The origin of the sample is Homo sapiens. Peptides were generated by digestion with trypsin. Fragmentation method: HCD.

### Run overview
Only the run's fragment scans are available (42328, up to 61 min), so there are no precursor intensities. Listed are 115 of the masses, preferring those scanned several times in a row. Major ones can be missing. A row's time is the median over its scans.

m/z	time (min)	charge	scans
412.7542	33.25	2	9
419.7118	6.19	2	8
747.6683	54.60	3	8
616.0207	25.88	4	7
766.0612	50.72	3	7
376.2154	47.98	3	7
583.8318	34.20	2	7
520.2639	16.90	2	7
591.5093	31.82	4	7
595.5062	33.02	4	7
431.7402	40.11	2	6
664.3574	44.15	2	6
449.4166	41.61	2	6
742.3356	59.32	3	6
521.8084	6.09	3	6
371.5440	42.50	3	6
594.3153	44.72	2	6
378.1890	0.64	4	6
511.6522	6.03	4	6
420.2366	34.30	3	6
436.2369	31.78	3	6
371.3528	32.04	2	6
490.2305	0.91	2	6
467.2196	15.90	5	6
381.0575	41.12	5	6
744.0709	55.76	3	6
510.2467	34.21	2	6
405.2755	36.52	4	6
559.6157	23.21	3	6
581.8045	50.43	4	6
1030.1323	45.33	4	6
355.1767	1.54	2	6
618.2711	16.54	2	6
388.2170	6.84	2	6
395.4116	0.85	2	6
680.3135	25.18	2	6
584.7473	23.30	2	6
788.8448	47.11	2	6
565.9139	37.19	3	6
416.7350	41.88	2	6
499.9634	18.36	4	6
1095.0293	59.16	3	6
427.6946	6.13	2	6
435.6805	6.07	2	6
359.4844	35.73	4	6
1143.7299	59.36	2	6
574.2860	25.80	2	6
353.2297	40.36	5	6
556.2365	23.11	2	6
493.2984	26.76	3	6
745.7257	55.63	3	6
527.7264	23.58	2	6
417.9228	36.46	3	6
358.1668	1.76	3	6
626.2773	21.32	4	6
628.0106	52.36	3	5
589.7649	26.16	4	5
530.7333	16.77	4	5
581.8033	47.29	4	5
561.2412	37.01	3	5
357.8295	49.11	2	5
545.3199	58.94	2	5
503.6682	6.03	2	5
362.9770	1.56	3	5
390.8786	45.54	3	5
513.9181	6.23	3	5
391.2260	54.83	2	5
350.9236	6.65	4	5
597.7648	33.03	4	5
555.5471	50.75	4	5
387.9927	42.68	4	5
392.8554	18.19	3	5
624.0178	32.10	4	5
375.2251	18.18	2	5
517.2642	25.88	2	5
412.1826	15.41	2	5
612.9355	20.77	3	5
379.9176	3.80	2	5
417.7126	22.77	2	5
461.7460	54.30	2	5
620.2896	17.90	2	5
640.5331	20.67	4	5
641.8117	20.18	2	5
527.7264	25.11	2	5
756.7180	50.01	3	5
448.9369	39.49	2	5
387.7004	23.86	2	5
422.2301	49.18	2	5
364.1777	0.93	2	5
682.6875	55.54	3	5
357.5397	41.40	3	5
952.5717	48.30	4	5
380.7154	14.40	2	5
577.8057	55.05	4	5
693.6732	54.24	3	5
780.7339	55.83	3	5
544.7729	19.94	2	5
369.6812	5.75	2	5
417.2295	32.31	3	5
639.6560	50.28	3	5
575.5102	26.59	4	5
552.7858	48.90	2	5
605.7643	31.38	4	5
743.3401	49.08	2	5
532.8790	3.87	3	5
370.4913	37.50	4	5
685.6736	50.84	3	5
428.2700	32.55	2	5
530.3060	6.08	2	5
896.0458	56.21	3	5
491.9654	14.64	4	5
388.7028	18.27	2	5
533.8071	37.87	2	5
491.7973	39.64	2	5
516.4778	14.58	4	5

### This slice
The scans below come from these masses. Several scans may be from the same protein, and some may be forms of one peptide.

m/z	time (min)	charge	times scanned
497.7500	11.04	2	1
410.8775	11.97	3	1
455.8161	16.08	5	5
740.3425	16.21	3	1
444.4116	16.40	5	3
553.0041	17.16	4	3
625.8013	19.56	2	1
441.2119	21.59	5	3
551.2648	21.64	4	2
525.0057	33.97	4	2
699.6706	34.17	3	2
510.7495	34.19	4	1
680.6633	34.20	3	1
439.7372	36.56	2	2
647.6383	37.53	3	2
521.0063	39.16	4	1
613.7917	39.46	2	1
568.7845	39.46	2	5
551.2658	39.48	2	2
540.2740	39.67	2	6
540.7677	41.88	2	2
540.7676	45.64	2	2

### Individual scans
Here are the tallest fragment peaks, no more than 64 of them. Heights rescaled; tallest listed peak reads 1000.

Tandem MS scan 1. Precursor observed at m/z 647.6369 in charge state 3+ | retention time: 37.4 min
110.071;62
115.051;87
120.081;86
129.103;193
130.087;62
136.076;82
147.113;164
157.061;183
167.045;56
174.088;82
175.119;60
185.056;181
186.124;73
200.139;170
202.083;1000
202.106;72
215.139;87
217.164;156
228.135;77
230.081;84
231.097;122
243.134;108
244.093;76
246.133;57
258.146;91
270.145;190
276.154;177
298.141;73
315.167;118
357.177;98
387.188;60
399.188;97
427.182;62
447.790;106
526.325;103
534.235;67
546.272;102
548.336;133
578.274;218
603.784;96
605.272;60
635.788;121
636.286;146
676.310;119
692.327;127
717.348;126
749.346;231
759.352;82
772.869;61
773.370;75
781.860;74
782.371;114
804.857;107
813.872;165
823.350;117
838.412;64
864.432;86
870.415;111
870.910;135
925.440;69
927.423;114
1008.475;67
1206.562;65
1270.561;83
Assignment: SNLENIDFK(cam)M(ox)AAEEEK 0.85 / anything else 0.15
Source protein: Adenylosuccinate lyase (ADSL, P30566)
Marked peaks:
  147.113 y_1
  276.154 y_2
  534.235 y_4
  605.272 y_5
  676.310 y_6
  823.350 y_7
  1008.475 y_8
  578.274 y_9 2+
  1270.561 y_10
  635.788 y_10 2+
  692.327 y_11 2+
  749.346 y_12 2+
  813.872 y_13 2+
  870.415 y_14 2+
  927.423 y_15 2+
  202.083 b_2
  315.167 b_3
  129.103 y_1-H2O
  130.087 y_1-NH3
  258.146 y_2-H2O
  387.188 y_3-H2O
  759.352 y_7-CH4SO
  546.272 y_9-CH4SO 2+
  1206.562 y_10-CH4SO
  603.784 y_10-CH4SO 2+
  717.348 y_12-CH4SO 2+
  804.857 y_13-H2O 2+
  838.412 y_14-CH4SO 2+
  185.056 b_2-NH3
  298.141 b_3-NH3
  427.182 b_4-NH3
  174.088 a_2
  200.139 int. NL-CO
  215.139 int. LE-CO
  228.135 int. NL
  243.134 int. LE
  244.093 int. EN
  357.177 int. NLE
  120.081 imm F
  636.286 y_10 2+ M+1
  870.910 y_14 2+ M+1

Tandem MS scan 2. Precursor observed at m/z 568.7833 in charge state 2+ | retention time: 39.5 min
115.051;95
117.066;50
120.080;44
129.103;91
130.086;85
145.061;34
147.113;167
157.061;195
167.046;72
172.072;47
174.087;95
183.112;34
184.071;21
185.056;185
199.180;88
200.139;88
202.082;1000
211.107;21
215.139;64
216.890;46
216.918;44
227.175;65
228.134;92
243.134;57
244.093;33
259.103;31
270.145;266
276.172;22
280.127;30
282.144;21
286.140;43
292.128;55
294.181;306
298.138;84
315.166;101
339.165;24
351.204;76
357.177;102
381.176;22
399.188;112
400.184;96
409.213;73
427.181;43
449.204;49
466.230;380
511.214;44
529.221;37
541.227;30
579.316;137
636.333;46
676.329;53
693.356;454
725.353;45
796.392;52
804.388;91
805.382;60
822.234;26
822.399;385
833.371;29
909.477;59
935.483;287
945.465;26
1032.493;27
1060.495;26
Compared with scan 1, the neutral mass is about 804.34 Da lighter. Recurring here: that scan's b_2, b_3 and y_1. Shifted by that mass: scan 1's y_10 to 466.230 (y_3 here).
Assignment: SNLENID(cam)FK 0.75 / anything else 0.25
Source protein: Adenylosuccinate lyase (ADSL, P30566), if the peptide is right
Marked peaks:
  147.113 y_1
  294.181 y_2
  466.230 y_3
  579.316 y_4
  693.356 y_5
  822.399 y_6
  935.483 y_7
  202.082 b_2
  315.166 b_3
  129.103 y_1-H2O
  130.086 y_1-NH3
  276.172 y_2-H2O
  449.204 y_3-NH3
  676.329 y_5-NH3
  804.388 y_6-H2O
  1032.493 y_8-NH3
  184.071 b_2-H2O
  185.056 b_2-NH3
  298.138 b_3-NH3
  427.181 b_4-NH3
  541.227 b_5-NH3
  174.087 a_2
  200.139 int. NL-CO
  215.139 int. LE-CO
  228.134 int. NL
  243.134 int. LE
  244.093 int. EN
  286.140 int. ID(cam)
  339.165 int. NLE-H2O
  357.177 int. NLE
  400.184 int. NID(cam)
  120.080 imm F

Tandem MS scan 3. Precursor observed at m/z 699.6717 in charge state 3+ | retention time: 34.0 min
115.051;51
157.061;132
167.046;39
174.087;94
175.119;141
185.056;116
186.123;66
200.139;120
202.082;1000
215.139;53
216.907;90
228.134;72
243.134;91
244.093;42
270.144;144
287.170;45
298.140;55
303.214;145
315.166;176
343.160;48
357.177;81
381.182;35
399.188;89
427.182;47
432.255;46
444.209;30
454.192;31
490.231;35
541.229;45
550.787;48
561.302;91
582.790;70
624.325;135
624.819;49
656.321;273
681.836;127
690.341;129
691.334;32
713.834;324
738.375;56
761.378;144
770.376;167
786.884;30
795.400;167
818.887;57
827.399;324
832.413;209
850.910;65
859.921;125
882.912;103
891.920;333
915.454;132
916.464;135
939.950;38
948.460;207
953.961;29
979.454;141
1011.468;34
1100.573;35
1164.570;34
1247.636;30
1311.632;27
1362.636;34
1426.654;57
Relative to scan 1, the neutral mass is about 156.10 Da heavier. Shared peaks include scan 1's b_2 and b_3. Moved by the same mass: scan 1's y_1 to 303.214 (y_2 here), y_2 to 432.255 (y_3 here), y_4 to 690.341 (y_5 here), y_5 to 761.378 (y_6 here), y_6 to 832.413 (y_7 here).
Assignment: SNLENIDFK(cam)M(ox)AAEEEKR 0.90
Source protein: Adenylosuccinate lyase (ADSL, P30566)
Marked peaks:
  175.119 y_1
  303.214 y_2
  432.255 y_3
  561.302 y_4
  690.341 y_5
  761.378 y_6
  832.413 y_7
  979.454 y_8
  490.231 y_8 2+
  1164.570 y_9
  582.790 y_9 2+
  1311.632 y_10
  656.321 y_10 2+
  1426.654 y_11
  713.834 y_11 2+
  770.376 y_12 2+
  827.399 y_13 2+
  891.920 y_14 2+
  948.460 y_15 2+
  202.082 b_2
  315.166 b_3
  444.209 b_4
  915.454 y_8-CH4SO
  1100.573 y_9-CH4SO
  550.787 y_9-CH4SO 2+
  1247.636 y_10-CH4SO
  624.325 y_10-CH4SO 2+
  681.836 y_11-CH4SO 2+
  738.375 y_12-CH4SO 2+
  795.400 y_13-CH4SO 2+
  818.887 y_13-NH3 2+
  859.921 y_14-CH4SO 2+
  882.912 y_14-H2O 2+
  916.464 y_15-CH4SO 2+
  939.950 y_15-NH3 2+
  185.056 b_2-NH3
  298.140 b_3-NH3
  427.182 b_4-NH3
  541.229 b_5-NH3
  174.087 a_2
  287.170 a_3
  200.139 int. NL-CO
  215.139 int. LE-CO
  228.134 int. NL
  243.134 int. LE
  244.093 int. EN
  343.160 int. NID
  357.177 int. NLE

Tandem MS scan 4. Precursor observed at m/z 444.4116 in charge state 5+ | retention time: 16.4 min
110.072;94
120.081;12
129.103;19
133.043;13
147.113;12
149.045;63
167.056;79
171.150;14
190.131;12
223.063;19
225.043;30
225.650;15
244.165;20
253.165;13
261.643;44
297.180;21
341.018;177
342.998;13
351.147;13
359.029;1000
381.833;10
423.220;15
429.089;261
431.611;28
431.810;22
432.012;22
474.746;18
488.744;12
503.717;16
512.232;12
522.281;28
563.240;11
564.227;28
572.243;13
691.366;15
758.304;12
Assignment: LRHDVM(ox)AHVHTFGHC(cam)C(cam)PK 0.99
Source protein: Adenylosuccinate lyase (ADSL, P30566)
Marked peaks:
  147.113 y_1
  244.165 y_2
  564.227 y_4
  351.147 y_5 2+
  758.304 y_6
  503.717 y_8 2+
  572.243 y_9 2+
  381.833 y_9 3+
  522.281 b_4
  261.643 b_4 2+
  488.744 b_8 2+
  129.103 y_1-H2O
  563.240 y_9-H2O 2+
  253.165 b_2-NH3
  431.611 prec-CH4SO 5+
  110.072 imm H
  120.081 imm F
  133.043 imm C(cam)
  431.810 prec-CH4SO 5+ M+1
  432.012 prec-CH4SO 5+ M+2

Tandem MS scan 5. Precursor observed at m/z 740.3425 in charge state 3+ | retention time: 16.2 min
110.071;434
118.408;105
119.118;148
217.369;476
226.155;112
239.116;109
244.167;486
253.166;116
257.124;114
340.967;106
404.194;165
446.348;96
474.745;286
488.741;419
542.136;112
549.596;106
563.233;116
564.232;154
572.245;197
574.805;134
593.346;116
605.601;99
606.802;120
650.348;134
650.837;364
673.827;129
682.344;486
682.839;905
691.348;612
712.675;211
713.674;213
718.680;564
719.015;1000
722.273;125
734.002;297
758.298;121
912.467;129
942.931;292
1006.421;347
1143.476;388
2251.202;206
Assignment: LRHDVM(ox)AHVHTFGHC(cam)C(cam)PK via the M+1 peak 0.85 / anything else 0.15
Source protein: Adenylosuccinate lyase (ADSL, P30566)
Marked peaks:
  244.167 y_2
  404.194 y_3
  564.232 y_4
  758.298 y_6
  1006.421 y_8
  1143.476 y_9
  572.245 y_9 2+
  488.741 b_8 2+
  606.802 b_10 2+
  226.155 y_2-H2O
  563.233 y_9-H2O 2+
  253.166 b_2-NH3
  718.680 prec-CH4SO 3+
  734.002 prec-H2O 3+
  110.071 imm H
  719.015 prec-CH4SO 3+ M+1

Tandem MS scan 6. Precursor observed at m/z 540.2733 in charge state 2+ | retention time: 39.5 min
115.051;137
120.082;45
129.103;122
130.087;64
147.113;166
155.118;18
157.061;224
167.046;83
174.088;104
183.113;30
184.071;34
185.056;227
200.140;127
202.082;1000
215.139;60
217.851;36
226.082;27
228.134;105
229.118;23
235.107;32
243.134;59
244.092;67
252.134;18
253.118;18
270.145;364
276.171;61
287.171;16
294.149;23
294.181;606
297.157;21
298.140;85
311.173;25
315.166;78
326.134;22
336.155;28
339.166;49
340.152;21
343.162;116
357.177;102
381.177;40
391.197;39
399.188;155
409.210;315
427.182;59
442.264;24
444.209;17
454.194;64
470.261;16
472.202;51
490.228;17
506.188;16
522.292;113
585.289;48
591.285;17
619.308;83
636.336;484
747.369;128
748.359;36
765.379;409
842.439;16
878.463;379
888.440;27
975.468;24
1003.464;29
Relative to scan 1, this peptide measures about 861.36 Da lighter. Shared peaks include that scan's b_2, b_3 and y_1. Moved by the same mass: scan 1's y_10 to 409.210 (y_3 here).
Assignment: SNLENIDFK 0.99
Source protein: Adenylosuccinate lyase (ADSL, P30566)
Marked peaks:
  147.113 y_1
  294.181 y_2
  409.210 y_3
  522.292 y_4
  636.336 y_5
  765.379 y_6
  878.463 y_7
  202.082 b_2
  315.166 b_3
  444.209 b_4
  129.103 y_1-H2O
  130.087 y_1-NH3
  276.171 y_2-H2O
  391.197 y_3-H2O
  619.308 y_5-NH3
  747.369 y_6-H2O
  748.359 y_6-NH3
  184.071 b_2-H2O
  185.056 b_2-NH3
  297.157 b_3-H2O
  298.140 b_3-NH3
  427.182 b_4-NH3
  174.088 a_2
  287.171 a_3
  200.140 int. NL-CO
  215.139 int. LE-CO
  226.082 int. EN-H2O
  228.134 int. NL
  229.118 int. ID
  243.134 int. LE
  244.092 int. EN
  339.166 int. NLE-H2O
  343.162 int. NID
  357.177 int. NLE
  470.261 int. LENI
  472.202 int. ENID
  490.228 int. NIDF
  120.082 imm F

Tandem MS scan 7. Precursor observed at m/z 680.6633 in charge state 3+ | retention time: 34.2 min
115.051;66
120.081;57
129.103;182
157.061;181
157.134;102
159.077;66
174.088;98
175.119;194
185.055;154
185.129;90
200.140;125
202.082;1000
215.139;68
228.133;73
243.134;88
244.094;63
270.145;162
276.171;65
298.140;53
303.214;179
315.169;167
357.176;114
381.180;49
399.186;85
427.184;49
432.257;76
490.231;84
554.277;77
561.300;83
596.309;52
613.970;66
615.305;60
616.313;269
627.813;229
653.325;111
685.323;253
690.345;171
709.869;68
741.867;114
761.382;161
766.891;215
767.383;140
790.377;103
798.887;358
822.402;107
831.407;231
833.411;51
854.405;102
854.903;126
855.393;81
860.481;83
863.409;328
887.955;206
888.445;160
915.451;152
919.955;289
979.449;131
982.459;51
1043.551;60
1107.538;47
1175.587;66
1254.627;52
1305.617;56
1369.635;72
Against scan 3, this peptide measures about 57.03 Da lighter. Shared peaks include scan 3's y_1, y_2, y_3, y_4, y_5, y_6, y_8 and y_8 2+. Moved by the same mass, divided by the ion's charge: scan 3's y_9 to 1107.538, y_9 2+ to 554.277, y_10 to 1254.627, y_10 2+ to 627.813, y_11 to 1369.635.
Assignment: SNLENIDFKM(ox)AAEEEKR 0.99
Source protein: Adenylosuccinate lyase (ADSL, P30566)
Marked peaks:
  175.119 y_1
  303.214 y_2
  432.257 y_3
  561.300 y_4
  690.345 y_5
  761.382 y_6
  979.449 y_8
  490.231 y_8 2+
  1107.538 y_9
  554.277 y_9 2+
  1254.627 y_10
  627.813 y_10 2+
  1369.635 y_11
  685.323 y_11 2+
  741.867 y_12 2+
  798.887 y_13 2+
  863.409 y_14 2+
  919.955 y_15 2+
  202.082 b_2
  315.169 b_3
  915.451 y_8-CH4SO
  1043.551 y_9-CH4SO
  709.869 y_12-CH4SO 2+
  766.891 y_13-CH4SO 2+
  790.377 y_13-NH3 2+
  831.407 y_14-CH4SO 2+
  854.405 y_14-H2O 2+
  854.903 y_14-NH3 2+
  887.955 y_15-CH4SO 2+
  185.055 b_2-NH3
  298.140 b_3-NH3
  427.184 b_4-NH3
  653.325 b_6-H2O
  174.088 a_2
  200.140 int. NL-CO
  215.139 int. LE-CO
  228.133 int. NL
  243.134 int. LE
  244.094 int. EN
  276.171 int. FK
  357.176 int. NLE
  120.081 imm F

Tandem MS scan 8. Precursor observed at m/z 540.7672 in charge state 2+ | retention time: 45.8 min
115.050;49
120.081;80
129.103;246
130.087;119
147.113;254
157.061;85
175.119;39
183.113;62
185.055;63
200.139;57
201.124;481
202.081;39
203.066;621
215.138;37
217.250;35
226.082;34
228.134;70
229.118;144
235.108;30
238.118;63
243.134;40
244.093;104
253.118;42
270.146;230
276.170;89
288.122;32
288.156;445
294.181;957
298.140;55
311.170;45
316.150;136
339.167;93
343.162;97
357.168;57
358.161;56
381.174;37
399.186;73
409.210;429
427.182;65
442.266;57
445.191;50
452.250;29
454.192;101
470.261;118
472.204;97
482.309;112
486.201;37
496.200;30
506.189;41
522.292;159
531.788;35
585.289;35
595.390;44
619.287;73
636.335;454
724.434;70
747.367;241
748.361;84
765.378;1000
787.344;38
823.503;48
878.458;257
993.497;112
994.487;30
Compared with scan 6, the neutral mass is about 0.99 Da heavier. Recurring here: that scan's y_1, y_2, y_3, y_4, y_5, y_6 and y_7. Moved by the same mass: scan 6's b_2 to 203.066, b_3 to 316.150, b_4 to 445.191.
Assignment: SN(deam)LENIDFK 0.99
Source protein: Adenylosuccinate lyase (ADSL, P30566)
Marked peaks:
  147.113 y_1
  294.181 y_2
  409.210 y_3
  522.292 y_4
  636.335 y_5
  765.378 y_6
  878.458 y_7
  993.497 y_8
  203.066 b_2
  316.150 b_3
  445.191 b_4
  787.344 b_7
  129.103 y_1-H2O
  130.087 y_1-NH3
  276.170 y_2-H2O
  747.367 y_6-H2O
  185.055 b_2-H2O
  298.140 b_3-H2O
  427.182 b_4-H2O
  288.156 a_3
  200.139 int. NI-CO
  201.124 int. N(deam)L-CO
  215.138 int. LE-CO
  226.082 int. EN-H2O
  228.134 int. NI
  229.118 int. N(deam)L
  243.134 int. LE
  244.093 int. EN
  343.162 int. NID
  358.161 int. N(deam)LE
  470.261 int. LENI
  472.204 int. N(deam)LEN
  120.081 imm F

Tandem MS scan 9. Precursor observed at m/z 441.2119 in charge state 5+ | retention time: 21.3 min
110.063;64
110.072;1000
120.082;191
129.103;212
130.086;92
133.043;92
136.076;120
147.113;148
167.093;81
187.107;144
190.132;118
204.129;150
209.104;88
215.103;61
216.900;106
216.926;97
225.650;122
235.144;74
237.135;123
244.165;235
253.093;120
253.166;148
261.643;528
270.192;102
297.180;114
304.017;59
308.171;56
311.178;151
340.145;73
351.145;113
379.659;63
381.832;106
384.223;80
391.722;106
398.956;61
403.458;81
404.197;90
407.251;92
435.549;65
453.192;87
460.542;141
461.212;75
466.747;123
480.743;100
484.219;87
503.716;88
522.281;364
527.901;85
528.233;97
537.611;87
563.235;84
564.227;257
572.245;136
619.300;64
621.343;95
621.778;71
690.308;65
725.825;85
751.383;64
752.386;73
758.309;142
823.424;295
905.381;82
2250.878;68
Compared with scan 4, the neutral mass is about 16.00 Da lighter. The peaks in common include that scan's y_1, y_2, y_4, y_5 2+, y_6, y_8 2+, y_9 2+ and y_9 3+. Moved by the same mass, divided by the ion's charge: scan 4's b_8 2+ to 480.743.
Assignment: LRHDVMAHVHTFGHC(cam)C(cam)PK 0.99
Source protein: Adenylosuccinate lyase (ADSL, P30566)
Marked peaks:
  147.113 y_1
  244.165 y_2
  404.197 y_3
  564.227 y_4
  351.145 y_5 2+
  758.309 y_6
  379.659 y_6 2+
  905.381 y_7
  453.192 y_7 2+
  503.716 y_8 2+
  572.245 y_9 2+
  381.832 y_9 3+
  621.778 y_10 2+
  690.308 y_11 2+
  460.542 y_11 3+
  725.825 y_12 2+
  484.219 y_12 3+
  527.901 y_13 3+
  270.192 b_2
  407.251 b_3
  204.129 b_3 2+
  522.281 b_4
  261.643 b_4 2+
  621.343 b_5
  311.178 b_5 2+
  752.386 b_6
  823.424 b_7
  480.743 b_8 2+
  751.383 b_13 2+
  129.103 y_1-H2O
  130.086 y_1-NH3
  563.235 y_9-H2O 2+
  253.166 b_2-NH3
  187.107 int. DV-CO
  209.104 int. AH
  215.103 int. DV
  237.135 int. HV
  253.093 int. HD
  308.171 int. AHV
  340.145 int. MAH
  110.072 imm H
  120.082 imm F
  133.043 imm C(cam)
  528.233 y_13 3+ M+1

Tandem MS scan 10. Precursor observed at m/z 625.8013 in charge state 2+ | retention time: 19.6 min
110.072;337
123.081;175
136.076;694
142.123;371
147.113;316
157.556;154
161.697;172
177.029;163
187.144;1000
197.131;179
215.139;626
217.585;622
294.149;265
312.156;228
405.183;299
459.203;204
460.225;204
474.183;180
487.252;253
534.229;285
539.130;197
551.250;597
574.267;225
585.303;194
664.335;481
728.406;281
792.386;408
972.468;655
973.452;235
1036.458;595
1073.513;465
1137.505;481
Assignment: ITDEQIQEM(ox)K 0.99
Source protein: Adenylosuccinate lyase (ADSL, P30566)
Marked peaks:
  147.113 y_1
  294.149 y_2
  551.250 y_4
  664.335 y_5
  792.386 y_6
  1036.458 y_8
  1137.505 y_9
  215.139 b_2
  405.183 y_3-H2O
  487.252 y_4-CH4SO
  534.229 y_4-NH3
  972.468 y_8-CH4SO
  1073.513 y_9-CH4SO
  197.131 b_2-H2O
  312.156 b_3-H2O
  187.144 a_2
  474.183 int. TDEQ

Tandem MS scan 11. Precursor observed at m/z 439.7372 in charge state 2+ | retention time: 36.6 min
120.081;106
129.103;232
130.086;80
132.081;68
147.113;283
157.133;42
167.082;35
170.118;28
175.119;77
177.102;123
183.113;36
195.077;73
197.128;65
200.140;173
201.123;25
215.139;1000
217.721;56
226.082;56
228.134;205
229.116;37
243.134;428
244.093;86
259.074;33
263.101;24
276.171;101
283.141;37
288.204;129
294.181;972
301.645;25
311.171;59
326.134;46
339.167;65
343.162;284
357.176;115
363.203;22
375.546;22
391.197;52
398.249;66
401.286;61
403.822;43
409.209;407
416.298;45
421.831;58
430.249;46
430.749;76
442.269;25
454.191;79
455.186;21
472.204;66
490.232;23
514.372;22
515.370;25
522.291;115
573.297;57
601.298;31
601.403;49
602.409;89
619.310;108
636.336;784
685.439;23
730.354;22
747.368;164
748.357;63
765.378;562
Compared with scan 6, this peptide measures about 201.07 Da lighter. Recurring here: that scan's y_1, y_2, y_3, y_4, y_5 and y_6. Shifted by that mass: that scan's b_4 to 243.134 (b_2 here).
Assignment: LENIDFK 0.99
Source protein: Adenylosuccinate lyase (ADSL, P30566)
Marked peaks:
  147.113 y_1
  294.181 y_2
  409.209 y_3
  522.291 y_4
  636.336 y_5
  765.378 y_6
  243.134 b_2
  357.176 b_3
  129.103 y_1-H2O
  130.086 y_1-NH3
  276.171 y_2-H2O
  391.197 y_3-H2O
  619.310 y_5-NH3
  747.368 y_6-H2O
  748.357 y_6-NH3
  339.167 b_3-H2O
  215.139 a_2
  200.140 int. NI-CO
  226.082 int. EN-H2O
  228.134 int. NI
  244.093 int. EN
  263.101 int. DF
  343.162 int. NID
  472.204 int. ENID
  490.232 int. NIDF
  120.081 imm F

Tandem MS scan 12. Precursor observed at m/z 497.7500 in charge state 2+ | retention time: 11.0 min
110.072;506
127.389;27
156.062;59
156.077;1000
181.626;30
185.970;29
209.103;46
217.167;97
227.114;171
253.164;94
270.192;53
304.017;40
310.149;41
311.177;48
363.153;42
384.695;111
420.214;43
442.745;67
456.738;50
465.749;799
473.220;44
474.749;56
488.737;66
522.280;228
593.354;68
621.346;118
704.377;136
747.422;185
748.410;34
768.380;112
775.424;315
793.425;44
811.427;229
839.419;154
Against scan 9, the neutral mass is about 1207.54 Da lighter. The peaks in common include scan 9's b_2, b_4, b_5 and b_5 2+.
Assignment: LRHDVM(ox)AH 0.99
Source protein: Adenylosuccinate lyase (ADSL, P30566)
Marked peaks:
  156.077 y_1
  227.114 y_2
  473.220 y_4
  363.153 y_6 2+
  270.192 b_2
  522.280 b_4
  621.346 b_5
  311.177 b_5 2+
  768.380 b_6
  384.695 b_6 2+
  839.419 b_7
  420.214 b_7 2+
  209.103 y_2-H2O
  310.149 y_3-CH4SO
  253.164 b_2-NH3
  775.424 b_7-CH4SO
  593.354 a_5
  811.427 a_7
  465.749 prec-CH4SO 2+
  488.737 prec-H2O 2+
  110.072 imm H

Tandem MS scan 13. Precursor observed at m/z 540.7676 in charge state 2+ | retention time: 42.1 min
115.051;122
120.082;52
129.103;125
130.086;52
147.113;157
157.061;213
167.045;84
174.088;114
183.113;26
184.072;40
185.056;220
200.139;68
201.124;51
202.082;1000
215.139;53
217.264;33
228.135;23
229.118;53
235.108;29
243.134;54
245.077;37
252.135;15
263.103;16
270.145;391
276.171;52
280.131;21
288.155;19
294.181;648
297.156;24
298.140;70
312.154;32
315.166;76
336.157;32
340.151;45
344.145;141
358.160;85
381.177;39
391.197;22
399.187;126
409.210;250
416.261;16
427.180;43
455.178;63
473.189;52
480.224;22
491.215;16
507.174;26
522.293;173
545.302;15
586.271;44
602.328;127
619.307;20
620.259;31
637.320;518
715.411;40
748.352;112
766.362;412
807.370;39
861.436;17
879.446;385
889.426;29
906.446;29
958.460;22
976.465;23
Same precursor as scan 8, but 4 min earlier. A modification may sit on another residue here, which would move the fragments between the two sites. The peaks in common include scan 8's y_1, y_2, y_3 and y_4.
Assignment: SNLEN(deam)IDFK 0.99
Source protein: Adenylosuccinate lyase (ADSL, P30566)
Marked peaks:
  147.113 y_1
  294.181 y_2
  409.210 y_3
  522.293 y_4
  637.320 y_5
  766.362 y_6
  879.446 y_7
  202.082 b_2
  315.166 b_3
  129.103 y_1-H2O
  130.086 y_1-NH3
  276.171 y_2-H2O
  391.197 y_3-H2O
  619.307 y_5-H2O
  748.352 y_6-H2O
  861.436 y_7-H2O
  976.465 y_8-NH3
  184.072 b_2-H2O
  185.056 b_2-NH3
  297.156 b_3-H2O
  298.140 b_3-NH3
  427.180 b_4-NH3
  174.088 a_2
  200.139 int. NL-CO
  201.124 int. N(deam)I-CO
  215.139 int. LE-CO
  228.135 int. NL
  229.118 int. N(deam)I
  235.108 int. DF-CO
  243.134 int. LE
  245.077 int. EN(deam)
  263.103 int. DF
  340.151 int. LEN(deam)-H2O
  344.145 int. N(deam)ID
  358.160 int. LEN(deam)
  473.189 int. EN(deam)ID
  491.215 int. N(deam)IDF
  120.082 imm F

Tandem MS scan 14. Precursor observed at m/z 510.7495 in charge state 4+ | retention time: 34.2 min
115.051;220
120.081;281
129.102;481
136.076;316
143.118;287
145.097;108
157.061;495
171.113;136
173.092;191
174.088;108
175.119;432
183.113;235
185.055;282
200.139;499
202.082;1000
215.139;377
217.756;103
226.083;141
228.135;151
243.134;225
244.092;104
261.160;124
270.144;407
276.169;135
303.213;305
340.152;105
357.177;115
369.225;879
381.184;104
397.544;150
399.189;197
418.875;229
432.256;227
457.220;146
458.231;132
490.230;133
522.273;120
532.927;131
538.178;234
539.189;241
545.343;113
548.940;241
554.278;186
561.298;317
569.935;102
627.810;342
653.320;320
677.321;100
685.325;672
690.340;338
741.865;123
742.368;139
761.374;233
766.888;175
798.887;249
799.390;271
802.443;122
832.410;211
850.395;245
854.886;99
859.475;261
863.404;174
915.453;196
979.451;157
Same neutral mass as scan 7, in a different charge state and at about the same time. Shared peaks include that scan's y_8, y_8 2+, y_9 2+, y_10 2+, y_11 2+, y_12 2+, y_13 2+ and y_14 2+.
Assignment: SNLENIDFKM(ox)AAEEEKR 0.99
Source protein: Adenylosuccinate lyase (ADSL, P30566)
Marked peaks:
  175.119 y_1
  303.213 y_2
  432.256 y_3
  561.298 y_4
  690.340 y_5
  761.374 y_6
  832.410 y_7
  979.451 y_8
  490.230 y_8 2+
  554.278 y_9 2+
  627.810 y_10 2+
  418.875 y_10 3+
  685.325 y_11 2+
  457.220 y_11 3+
  741.865 y_12 2+
  798.887 y_13 2+
  532.927 y_13 3+
  863.404 y_14 2+
  202.082 b_2
  915.453 y_8-CH4SO
  458.231 y_8-CH4SO 2+
  766.888 y_13-CH4SO 2+
  854.886 y_14-NH3 2+
  185.055 b_2-NH3
  653.320 b_6-H2O
  174.088 a_2
  200.139 int. NL-CO
  215.139 int. LE-CO
  226.083 int. EN-H2O
  228.135 int. NL
  243.134 int. LE
  244.092 int. EN
  276.169 int. FK
  357.177 int. NLE
  120.081 imm F
  742.368 y_12 2+ M+1
  799.390 y_13 2+ M+1

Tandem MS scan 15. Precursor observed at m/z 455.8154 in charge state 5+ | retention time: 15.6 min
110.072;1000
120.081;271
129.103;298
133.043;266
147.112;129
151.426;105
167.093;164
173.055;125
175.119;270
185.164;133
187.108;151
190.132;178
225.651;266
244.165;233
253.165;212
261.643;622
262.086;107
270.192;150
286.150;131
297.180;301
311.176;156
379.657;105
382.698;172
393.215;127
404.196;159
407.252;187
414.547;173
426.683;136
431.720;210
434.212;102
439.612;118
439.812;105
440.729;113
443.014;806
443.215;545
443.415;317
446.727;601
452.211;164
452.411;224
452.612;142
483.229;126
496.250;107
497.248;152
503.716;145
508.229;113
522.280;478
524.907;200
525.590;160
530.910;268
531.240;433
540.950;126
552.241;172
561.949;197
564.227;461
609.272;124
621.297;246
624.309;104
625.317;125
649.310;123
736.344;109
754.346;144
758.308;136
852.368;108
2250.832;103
Assignment: LRHDVM(ox)AH(cam)VHTFGHC(cam)C(cam)PK 0.35 / LRHDVM(ox)AHVH(cam)TFGHC(cam)C(cam)PK 0.35 / anything else 0.30
Same sequence; the site is what is uncertain.
Source protein: Adenylosuccinate lyase (ADSL, P30566), if the peptide is right
Marked peaks for the leading candidate:
  147.112 y_1
  244.165 y_2
  404.196 y_3
  564.227 y_4
  758.308 y_6
  379.657 y_6 2+
  503.716 y_8 2+
  754.346 y_12 2+
  552.241 y_13 3+
  270.192 b_2
  407.252 b_3
  522.280 b_4
  261.643 b_4 2+
  311.176 b_5 2+
  525.590 b_13 3+
  129.103 y_1-H2O
  253.165 b_2-NH3
  443.014 prec-CH4SO 5+
  452.211 prec-H2O 5+
  452.411 prec-NH3 5+
  110.072 imm H
  120.081 imm F
  133.043 imm C(cam)
  443.215 prec-CH4SO 5+ M+1
  443.415 prec-CH4SO 5+ M+2
  452.612 prec-NH3 5+ M+1

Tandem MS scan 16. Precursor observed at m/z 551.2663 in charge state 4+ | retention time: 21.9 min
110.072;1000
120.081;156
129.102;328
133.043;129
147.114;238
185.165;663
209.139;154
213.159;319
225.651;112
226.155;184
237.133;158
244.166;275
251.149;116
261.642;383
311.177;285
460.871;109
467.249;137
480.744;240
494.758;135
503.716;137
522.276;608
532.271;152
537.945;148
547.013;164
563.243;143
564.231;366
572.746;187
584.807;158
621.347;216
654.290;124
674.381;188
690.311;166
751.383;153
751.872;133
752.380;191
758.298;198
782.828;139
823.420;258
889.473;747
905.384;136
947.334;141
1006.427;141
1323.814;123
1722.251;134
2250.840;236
Same neutral mass as scan 9, at another charge. Shared peaks include that scan's b_13 2+, y_1, y_2, y_4, y_6, y_7, y_8 2+ and y_11 2+.
Assignment: LRHDVMAHVHTFGHC(cam)C(cam)PK 0.99
Source protein: Adenylosuccinate lyase (ADSL, P30566)
Marked peaks:
  147.114 y_1
  244.166 y_2
  564.231 y_4
  758.298 y_6
  905.384 y_7
  1006.427 y_8
  503.716 y_8 2+
  690.311 y_11 2+
  522.276 b_4
  261.642 b_4 2+
  621.347 b_5
  311.177 b_5 2+
  752.380 b_6
  823.420 b_7
  480.744 b_8 2+
  751.383 b_13 2+
  129.102 y_1-H2O
  226.155 y_2-H2O
  563.243 y_9-H2O 2+
  782.828 y_13-NH3 2+
  547.013 prec-NH3 4+
  209.139 int. HV-CO
  237.133 int. HV
  110.072 imm H
  120.081 imm F
  133.043 imm C(cam)

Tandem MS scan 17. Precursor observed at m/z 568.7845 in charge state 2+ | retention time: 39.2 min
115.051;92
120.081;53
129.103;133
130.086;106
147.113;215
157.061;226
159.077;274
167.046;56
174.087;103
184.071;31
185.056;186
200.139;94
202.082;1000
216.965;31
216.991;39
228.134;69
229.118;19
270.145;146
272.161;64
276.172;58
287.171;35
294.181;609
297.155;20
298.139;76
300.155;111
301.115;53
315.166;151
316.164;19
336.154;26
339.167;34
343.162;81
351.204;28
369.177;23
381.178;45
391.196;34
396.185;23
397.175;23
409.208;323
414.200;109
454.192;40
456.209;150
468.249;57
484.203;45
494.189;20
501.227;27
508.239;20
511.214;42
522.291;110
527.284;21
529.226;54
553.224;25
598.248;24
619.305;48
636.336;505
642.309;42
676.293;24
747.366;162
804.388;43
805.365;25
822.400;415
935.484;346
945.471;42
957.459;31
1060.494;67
Relative to scan 6, the neutral mass is about 57.02 Da heavier. Shared peaks include scan 6's b_2, b_3, y_1, y_2, y_3, y_4 and y_5. Moved by the same mass: that scan's b_4 to 501.227, y_6 to 822.400, y_7 to 935.484.
Assignment: SNLE(cam)NIDFK 0.90
Source protein: Adenylosuccinate lyase (ADSL, P30566)
Marked peaks:
  147.113 y_1
  294.181 y_2
  409.208 y_3
  522.291 y_4
  636.336 y_5
  822.400 y_6
  935.484 y_7
  468.249 y_7 2+
  202.082 b_2
  315.166 b_3
  501.227 b_4
  129.103 y_1-H2O
  130.086 y_1-NH3
  276.172 y_2-H2O
  391.196 y_3-H2O
  619.305 y_5-NH3
  804.388 y_6-H2O
  184.071 b_2-H2O
  185.056 b_2-NH3
  297.155 b_3-H2O
  298.139 b_3-NH3
  484.203 b_4-NH3
  598.248 b_5-NH3
  174.087 a_2
  287.171 a_3
  200.139 int. NL-CO
  228.134 int. NL
  229.118 int. ID
  272.161 int. LE(cam)-CO
  300.155 int. LE(cam)
  301.115 int. E(cam)N
  343.162 int. NID
  396.185 int. NLE(cam)-H2O
  414.200 int. NLE(cam)
  527.284 int. LE(cam)NI
  529.226 int. E(cam)NID
  120.081 imm F

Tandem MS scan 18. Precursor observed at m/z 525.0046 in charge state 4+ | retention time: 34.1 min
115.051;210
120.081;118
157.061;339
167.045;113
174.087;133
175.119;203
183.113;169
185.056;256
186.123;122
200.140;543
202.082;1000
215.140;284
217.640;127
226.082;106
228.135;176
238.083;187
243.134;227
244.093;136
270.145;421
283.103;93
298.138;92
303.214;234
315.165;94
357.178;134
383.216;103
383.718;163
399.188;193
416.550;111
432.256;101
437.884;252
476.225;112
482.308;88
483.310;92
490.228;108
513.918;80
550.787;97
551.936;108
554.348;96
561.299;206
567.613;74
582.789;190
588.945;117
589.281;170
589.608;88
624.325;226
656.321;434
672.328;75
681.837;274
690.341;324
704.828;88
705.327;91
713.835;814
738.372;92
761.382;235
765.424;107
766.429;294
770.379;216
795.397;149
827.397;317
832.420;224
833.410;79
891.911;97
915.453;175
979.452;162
Same neutral mass as scan 3, at another charge and at about the same time. Shared peaks include scan 3's y_8, y_8 2+, y_9 2+, y_10 2+, y_11 2+, y_12 2+, y_13 2+ and y_14 2+.
Assignment: SNLENIDFK(cam)M(ox)AAEEEKR 0.90
Source protein: Adenylosuccinate lyase (ADSL, P30566)
Marked peaks:
  175.119 y_1
  303.214 y_2
  432.256 y_3
  561.299 y_4
  690.341 y_5
  761.382 y_6
  832.420 y_7
  979.452 y_8
  490.228 y_8 2+
  582.789 y_9 2+
  656.321 y_10 2+
  437.884 y_10 3+
  713.835 y_11 2+
  476.225 y_11 3+
  770.379 y_12 2+
  513.918 y_12 3+
  827.397 y_13 2+
  551.936 y_13 3+
  891.911 y_14 2+
  202.082 b_2
  315.165 b_3
  672.328 y_5-H2O
  915.453 y_8-CH4SO
  550.787 y_9-CH4SO 2+
  624.325 y_10-CH4SO 2+
  681.837 y_11-CH4SO 2+
  704.828 y_11-H2O 2+
  705.327 y_11-NH3 2+
  795.397 y_13-CH4SO 2+
  185.056 b_2-NH3
  298.138 b_3-NH3
  174.087 a_2
  200.140 int. NL-CO
  215.140 int. LE-CO
  226.082 int. EN-H2O
  228.135 int. NL
  243.134 int. LE
  244.093 int. EN
  357.178 int. NLE
  120.081 imm F

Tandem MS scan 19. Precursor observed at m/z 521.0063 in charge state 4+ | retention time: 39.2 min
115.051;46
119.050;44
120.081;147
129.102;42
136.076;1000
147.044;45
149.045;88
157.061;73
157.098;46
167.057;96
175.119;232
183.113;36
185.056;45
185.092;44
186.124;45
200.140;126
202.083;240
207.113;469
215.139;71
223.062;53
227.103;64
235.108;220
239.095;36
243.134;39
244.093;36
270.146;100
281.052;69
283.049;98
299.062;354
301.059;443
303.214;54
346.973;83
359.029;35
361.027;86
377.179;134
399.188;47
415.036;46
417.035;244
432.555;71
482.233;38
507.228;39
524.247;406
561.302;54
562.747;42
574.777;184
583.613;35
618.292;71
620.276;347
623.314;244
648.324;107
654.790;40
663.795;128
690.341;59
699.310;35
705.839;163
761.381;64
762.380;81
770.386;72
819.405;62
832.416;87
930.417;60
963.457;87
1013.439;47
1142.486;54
Compared with scan 18, this peptide measures about 15.99 Da lighter. The peaks in common include scan 18's b_2, y_1, y_2, y_4, y_5, y_6 and y_7. Moved by the same mass, divided by the ion's charge: that scan's y_8 to 963.457, y_8 2+ to 482.233, y_10 2+ to 648.324, y_10 3+ to 432.555, y_11 2+ to 705.839.
Assignment: SNLENIDFK(cam)MAAEEEKR 0.70 / anything else 0.30
Source protein: Adenylosuccinate lyase (ADSL, P30566), if the peptide is right
Marked peaks:
  175.119 y_1
  303.214 y_2
  561.302 y_4
  690.341 y_5
  761.381 y_6
  832.416 y_7
  963.457 y_8
  482.233 y_8 2+
  648.324 y_10 2+
  432.555 y_10 3+
  705.839 y_11 2+
  762.380 y_12 2+
  819.405 y_13 2+
  202.083 b_2
  185.056 b_2-NH3
  120.081 imm F

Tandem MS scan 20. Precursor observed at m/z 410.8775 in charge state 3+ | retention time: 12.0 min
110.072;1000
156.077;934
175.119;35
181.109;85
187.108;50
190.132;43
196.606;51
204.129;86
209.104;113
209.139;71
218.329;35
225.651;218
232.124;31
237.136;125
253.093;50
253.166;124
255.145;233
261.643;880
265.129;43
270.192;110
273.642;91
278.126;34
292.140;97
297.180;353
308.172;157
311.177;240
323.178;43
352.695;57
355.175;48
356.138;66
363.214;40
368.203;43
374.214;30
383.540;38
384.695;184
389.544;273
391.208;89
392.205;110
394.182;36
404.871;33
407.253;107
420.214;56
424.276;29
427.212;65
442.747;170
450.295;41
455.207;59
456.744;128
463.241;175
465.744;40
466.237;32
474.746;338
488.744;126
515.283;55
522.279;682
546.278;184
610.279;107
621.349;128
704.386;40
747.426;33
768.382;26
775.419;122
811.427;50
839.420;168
Compared with scan 12, the neutral mass is about 236.13 Da heavier. Shared peaks include scan 12's b_4, b_5, b_5 2+, b_6, b_6 2+, b_7, b_7 2+ and y_1. Moved by the same mass: that scan's y_2 to 463.241 (y_4 here).
Assignment: LRHDVM(ox)AHVH 0.99
Source protein: Adenylosuccinate lyase (ADSL, P30566)
Marked peaks:
  156.077 y_1
  255.145 y_2
  392.205 y_3
  196.606 y_3 2+
  463.241 y_4
  232.124 y_4 2+
  610.279 y_5
  355.175 y_6 2+
  270.192 b_2
  407.253 b_3
  204.129 b_3 2+
  522.279 b_4
  261.643 b_4 2+
  621.349 b_5
  311.177 b_5 2+
  768.382 b_6
  384.695 b_6 2+
  839.420 b_7
  420.214 b_7 2+
  488.744 b_8 2+
  237.136 y_2-H2O
  546.278 y_5-CH4SO
  323.178 y_6-CH4SO 2+
  253.166 b_2-NH3
  704.386 b_6-CH4SO
  775.419 b_7-CH4SO
  811.427 a_7
  389.544 prec-CH4SO 3+
  404.871 prec-H2O 3+
  181.109 int. AH-CO
  209.104 int. AH
  253.093 int. HD
  308.172 int. AHV
  356.138 int. M(ox)AH
  455.207 int. VM(ox)AH
  110.072 imm H

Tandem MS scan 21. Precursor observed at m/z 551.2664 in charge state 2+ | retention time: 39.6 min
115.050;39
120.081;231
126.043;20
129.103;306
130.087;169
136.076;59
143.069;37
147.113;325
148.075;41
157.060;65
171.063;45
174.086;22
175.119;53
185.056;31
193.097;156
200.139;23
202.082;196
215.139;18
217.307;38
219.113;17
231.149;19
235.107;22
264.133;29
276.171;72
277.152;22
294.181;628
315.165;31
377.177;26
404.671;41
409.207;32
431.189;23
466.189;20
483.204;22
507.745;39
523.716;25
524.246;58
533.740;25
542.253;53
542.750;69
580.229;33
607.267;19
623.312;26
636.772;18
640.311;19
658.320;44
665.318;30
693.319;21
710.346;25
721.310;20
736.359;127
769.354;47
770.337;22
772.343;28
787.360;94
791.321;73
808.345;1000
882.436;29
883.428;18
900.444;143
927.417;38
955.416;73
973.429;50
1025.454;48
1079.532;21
Compared with scan 6, the neutral mass is about 21.99 Da heavier. Shared peaks include that scan's b_2, b_3, y_1, y_2 and y_3. Shifted by that mass: that scan's b_4 to 466.189, y_6 to 787.360, y_7 to 900.444.
Assignment: SNLENIDFK + a sodium ion in place of a proton (+21.982 Da) (site open) 0.90
Source protein: Adenylosuccinate lyase (ADSL, P30566)
Marked peaks:
  147.113 y_1
  294.181 y_2
  409.207 y_3
  787.360 y_6
  900.444 y_7
  507.745 y_8 2+
  202.082 b_2
  315.165 b_3
  466.189 b_4
  580.229 b_5
  693.319 b_6
  808.345 b_7
  955.416 b_8
  129.103 y_1-H2O
  130.087 y_1-NH3
  276.171 y_2-H2O
  277.152 y_2-NH3
  769.354 y_6-H2O
  770.337 y_6-NH3
  882.436 y_7-H2O
  883.428 y_7-NH3
  185.056 b_2-NH3
  791.321 b_7-NH3
  174.086 a_2
  665.318 a_6
  927.417 a_8
  542.253 prec-H2O 2+
  542.750 prec-NH3 2+
  120.081 imm F

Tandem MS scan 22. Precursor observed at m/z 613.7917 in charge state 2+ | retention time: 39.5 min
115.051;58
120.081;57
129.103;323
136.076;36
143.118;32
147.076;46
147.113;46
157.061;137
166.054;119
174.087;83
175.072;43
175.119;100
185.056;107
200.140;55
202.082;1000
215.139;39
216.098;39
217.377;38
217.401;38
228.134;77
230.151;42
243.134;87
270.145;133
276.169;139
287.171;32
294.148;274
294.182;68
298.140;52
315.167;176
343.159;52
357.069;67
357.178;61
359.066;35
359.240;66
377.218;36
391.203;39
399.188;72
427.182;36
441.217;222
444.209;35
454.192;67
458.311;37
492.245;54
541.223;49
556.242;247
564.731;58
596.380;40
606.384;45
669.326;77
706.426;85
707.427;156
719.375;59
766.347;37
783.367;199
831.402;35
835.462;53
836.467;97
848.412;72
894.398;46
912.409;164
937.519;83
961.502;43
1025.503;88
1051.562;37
Compared with scan 1, this peptide measures about 714.32 Da lighter. Shared peaks include that scan's b_2 and b_3. Shifted by that mass: that scan's y_8 to 294.148 (y_2 here), y_10 to 556.242 (y_4 here).
Assignment: SNLENIDFKM(ox) 0.99
Source protein: Adenylosuccinate lyase (ADSL, P30566)
Marked peaks:
  166.054 y_1
  294.148 y_2
  441.217 y_3
  556.242 y_4
  669.326 y_5
  783.367 y_6
  912.409 y_7
  1025.503 y_8
  202.082 b_2
  315.167 b_3
  444.209 b_4
  230.151 y_2-CH4SO
  377.218 y_3-CH4SO
  492.245 y_4-CH4SO
  719.375 y_6-CH4SO
  766.347 y_6-NH3
  848.412 y_7-CH4SO
  894.398 y_7-H2O
  961.502 y_8-CH4SO
  185.056 b_2-NH3
  298.140 b_3-NH3
  427.182 b_4-NH3
  541.223 b_5-NH3
  174.087 a_2
  287.171 a_3
  200.140 int. NL-CO
  215.139 int. LE-CO
  228.134 int. NL
  243.134 int. LE
  276.169 int. FK
  343.159 int. NID
  357.178 int. NLE
  120.081 imm F

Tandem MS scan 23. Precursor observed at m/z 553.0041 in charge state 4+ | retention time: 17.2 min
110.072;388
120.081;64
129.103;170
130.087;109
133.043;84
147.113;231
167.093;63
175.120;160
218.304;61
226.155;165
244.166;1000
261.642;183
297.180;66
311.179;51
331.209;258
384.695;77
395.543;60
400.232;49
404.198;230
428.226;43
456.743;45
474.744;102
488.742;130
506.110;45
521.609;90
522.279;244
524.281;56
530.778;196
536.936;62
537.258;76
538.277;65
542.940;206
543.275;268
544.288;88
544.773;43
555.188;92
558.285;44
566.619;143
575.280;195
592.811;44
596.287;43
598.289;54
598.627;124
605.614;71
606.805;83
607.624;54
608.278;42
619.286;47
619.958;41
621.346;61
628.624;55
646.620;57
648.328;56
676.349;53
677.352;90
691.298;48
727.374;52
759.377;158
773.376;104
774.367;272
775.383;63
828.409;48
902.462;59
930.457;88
Compared with scan 4, the neutral mass is about 9.03 Da lighter. The peaks in common include scan 4's b_4, b_4 2+, b_8 2+, y_1 and y_2. Moved by the same mass: scan 4's y_4 to 555.188.
Assignment: LRHDVM(ox)AHVHTFGHC(triox)C(cam)PK 0.90
Source protein: Adenylosuccinate lyase (ADSL, P30566)
Marked peaks:
  147.113 y_1
  244.166 y_2
  404.198 y_3
  555.188 y_4
  522.279 b_4
  261.642 b_4 2+
  621.346 b_5
  311.179 b_5 2+
  384.695 b_6 2+
  488.742 b_8 2+
  538.277 b_9 2+
  606.805 b_10 2+
  759.377 b_13 2+
  129.103 y_1-H2O
  130.087 y_1-NH3
  226.155 y_2-H2O
  598.289 b_10-NH3 2+
  648.328 b_11-H2O 2+
  506.110 int. GHC(triox)C(cam)
  110.072 imm H
  120.081 imm F
  133.043 imm C(cam)

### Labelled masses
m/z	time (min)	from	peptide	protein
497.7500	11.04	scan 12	LRHDVM(ox)AH	ADSL
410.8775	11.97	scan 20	LRHDVM(ox)AHVH	ADSL
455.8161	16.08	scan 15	LRHDVM(ox)AH(cam)VHTFGHC(cam)C(cam)PK (only a guess)	ADSL, if the peptide is right
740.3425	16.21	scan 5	LRHDVM(ox)AHVHTFGHC(cam)C(cam)PK via the M+1 peak	ADSL
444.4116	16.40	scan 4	LRHDVM(ox)AHVHTFGHC(cam)C(cam)PK	ADSL
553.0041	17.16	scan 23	LRHDVM(ox)AHVHTFGHC(triox)C(cam)PK	ADSL
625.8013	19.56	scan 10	ITDEQIQEM(ox)K	ADSL
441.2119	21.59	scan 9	LRHDVMAHVHTFGHC(cam)C(cam)PK	ADSL
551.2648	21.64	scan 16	LRHDVMAHVHTFGHC(cam)C(cam)PK	ADSL
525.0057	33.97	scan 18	SNLENIDFK(cam)M(ox)AAEEEKR	ADSL
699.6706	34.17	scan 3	SNLENIDFK(cam)M(ox)AAEEEKR	ADSL
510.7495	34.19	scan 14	SNLENIDFKM(ox)AAEEEKR	ADSL
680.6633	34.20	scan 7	SNLENIDFKM(ox)AAEEEKR	ADSL
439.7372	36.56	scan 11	LENIDFK	ADSL
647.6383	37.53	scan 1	SNLENIDFK(cam)M(ox)AAEEEK	ADSL
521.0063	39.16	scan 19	SNLENIDFK(cam)MAAEEEKR (uncertain)	ADSL, if the peptide is right
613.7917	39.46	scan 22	SNLENIDFKM(ox)	ADSL
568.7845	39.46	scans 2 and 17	SNLE(cam)NIDFK	ADSL
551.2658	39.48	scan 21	SNLENIDFK, carrying a sodium ion in place of a proton (+21.982 Da) at an undetermined site	ADSL
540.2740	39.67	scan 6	SNLENIDFK	ADSL
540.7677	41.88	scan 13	SNLEN(deam)IDFK	ADSL
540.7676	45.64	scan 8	SN(deam)LENIDFK	ADSL

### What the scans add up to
- Scans 1, 3, 4, 5, 6, 7, 8, 9, 10, 11, 12, 13, 14, 16, 17, 18, 20, 21, 22 and 23: 9 peptides of Adenylosuccinate lyase (ADSL, P30566). These scans cover residues 57-101 of its 484 residues. Scans 2, 15 and 19 may belong here too.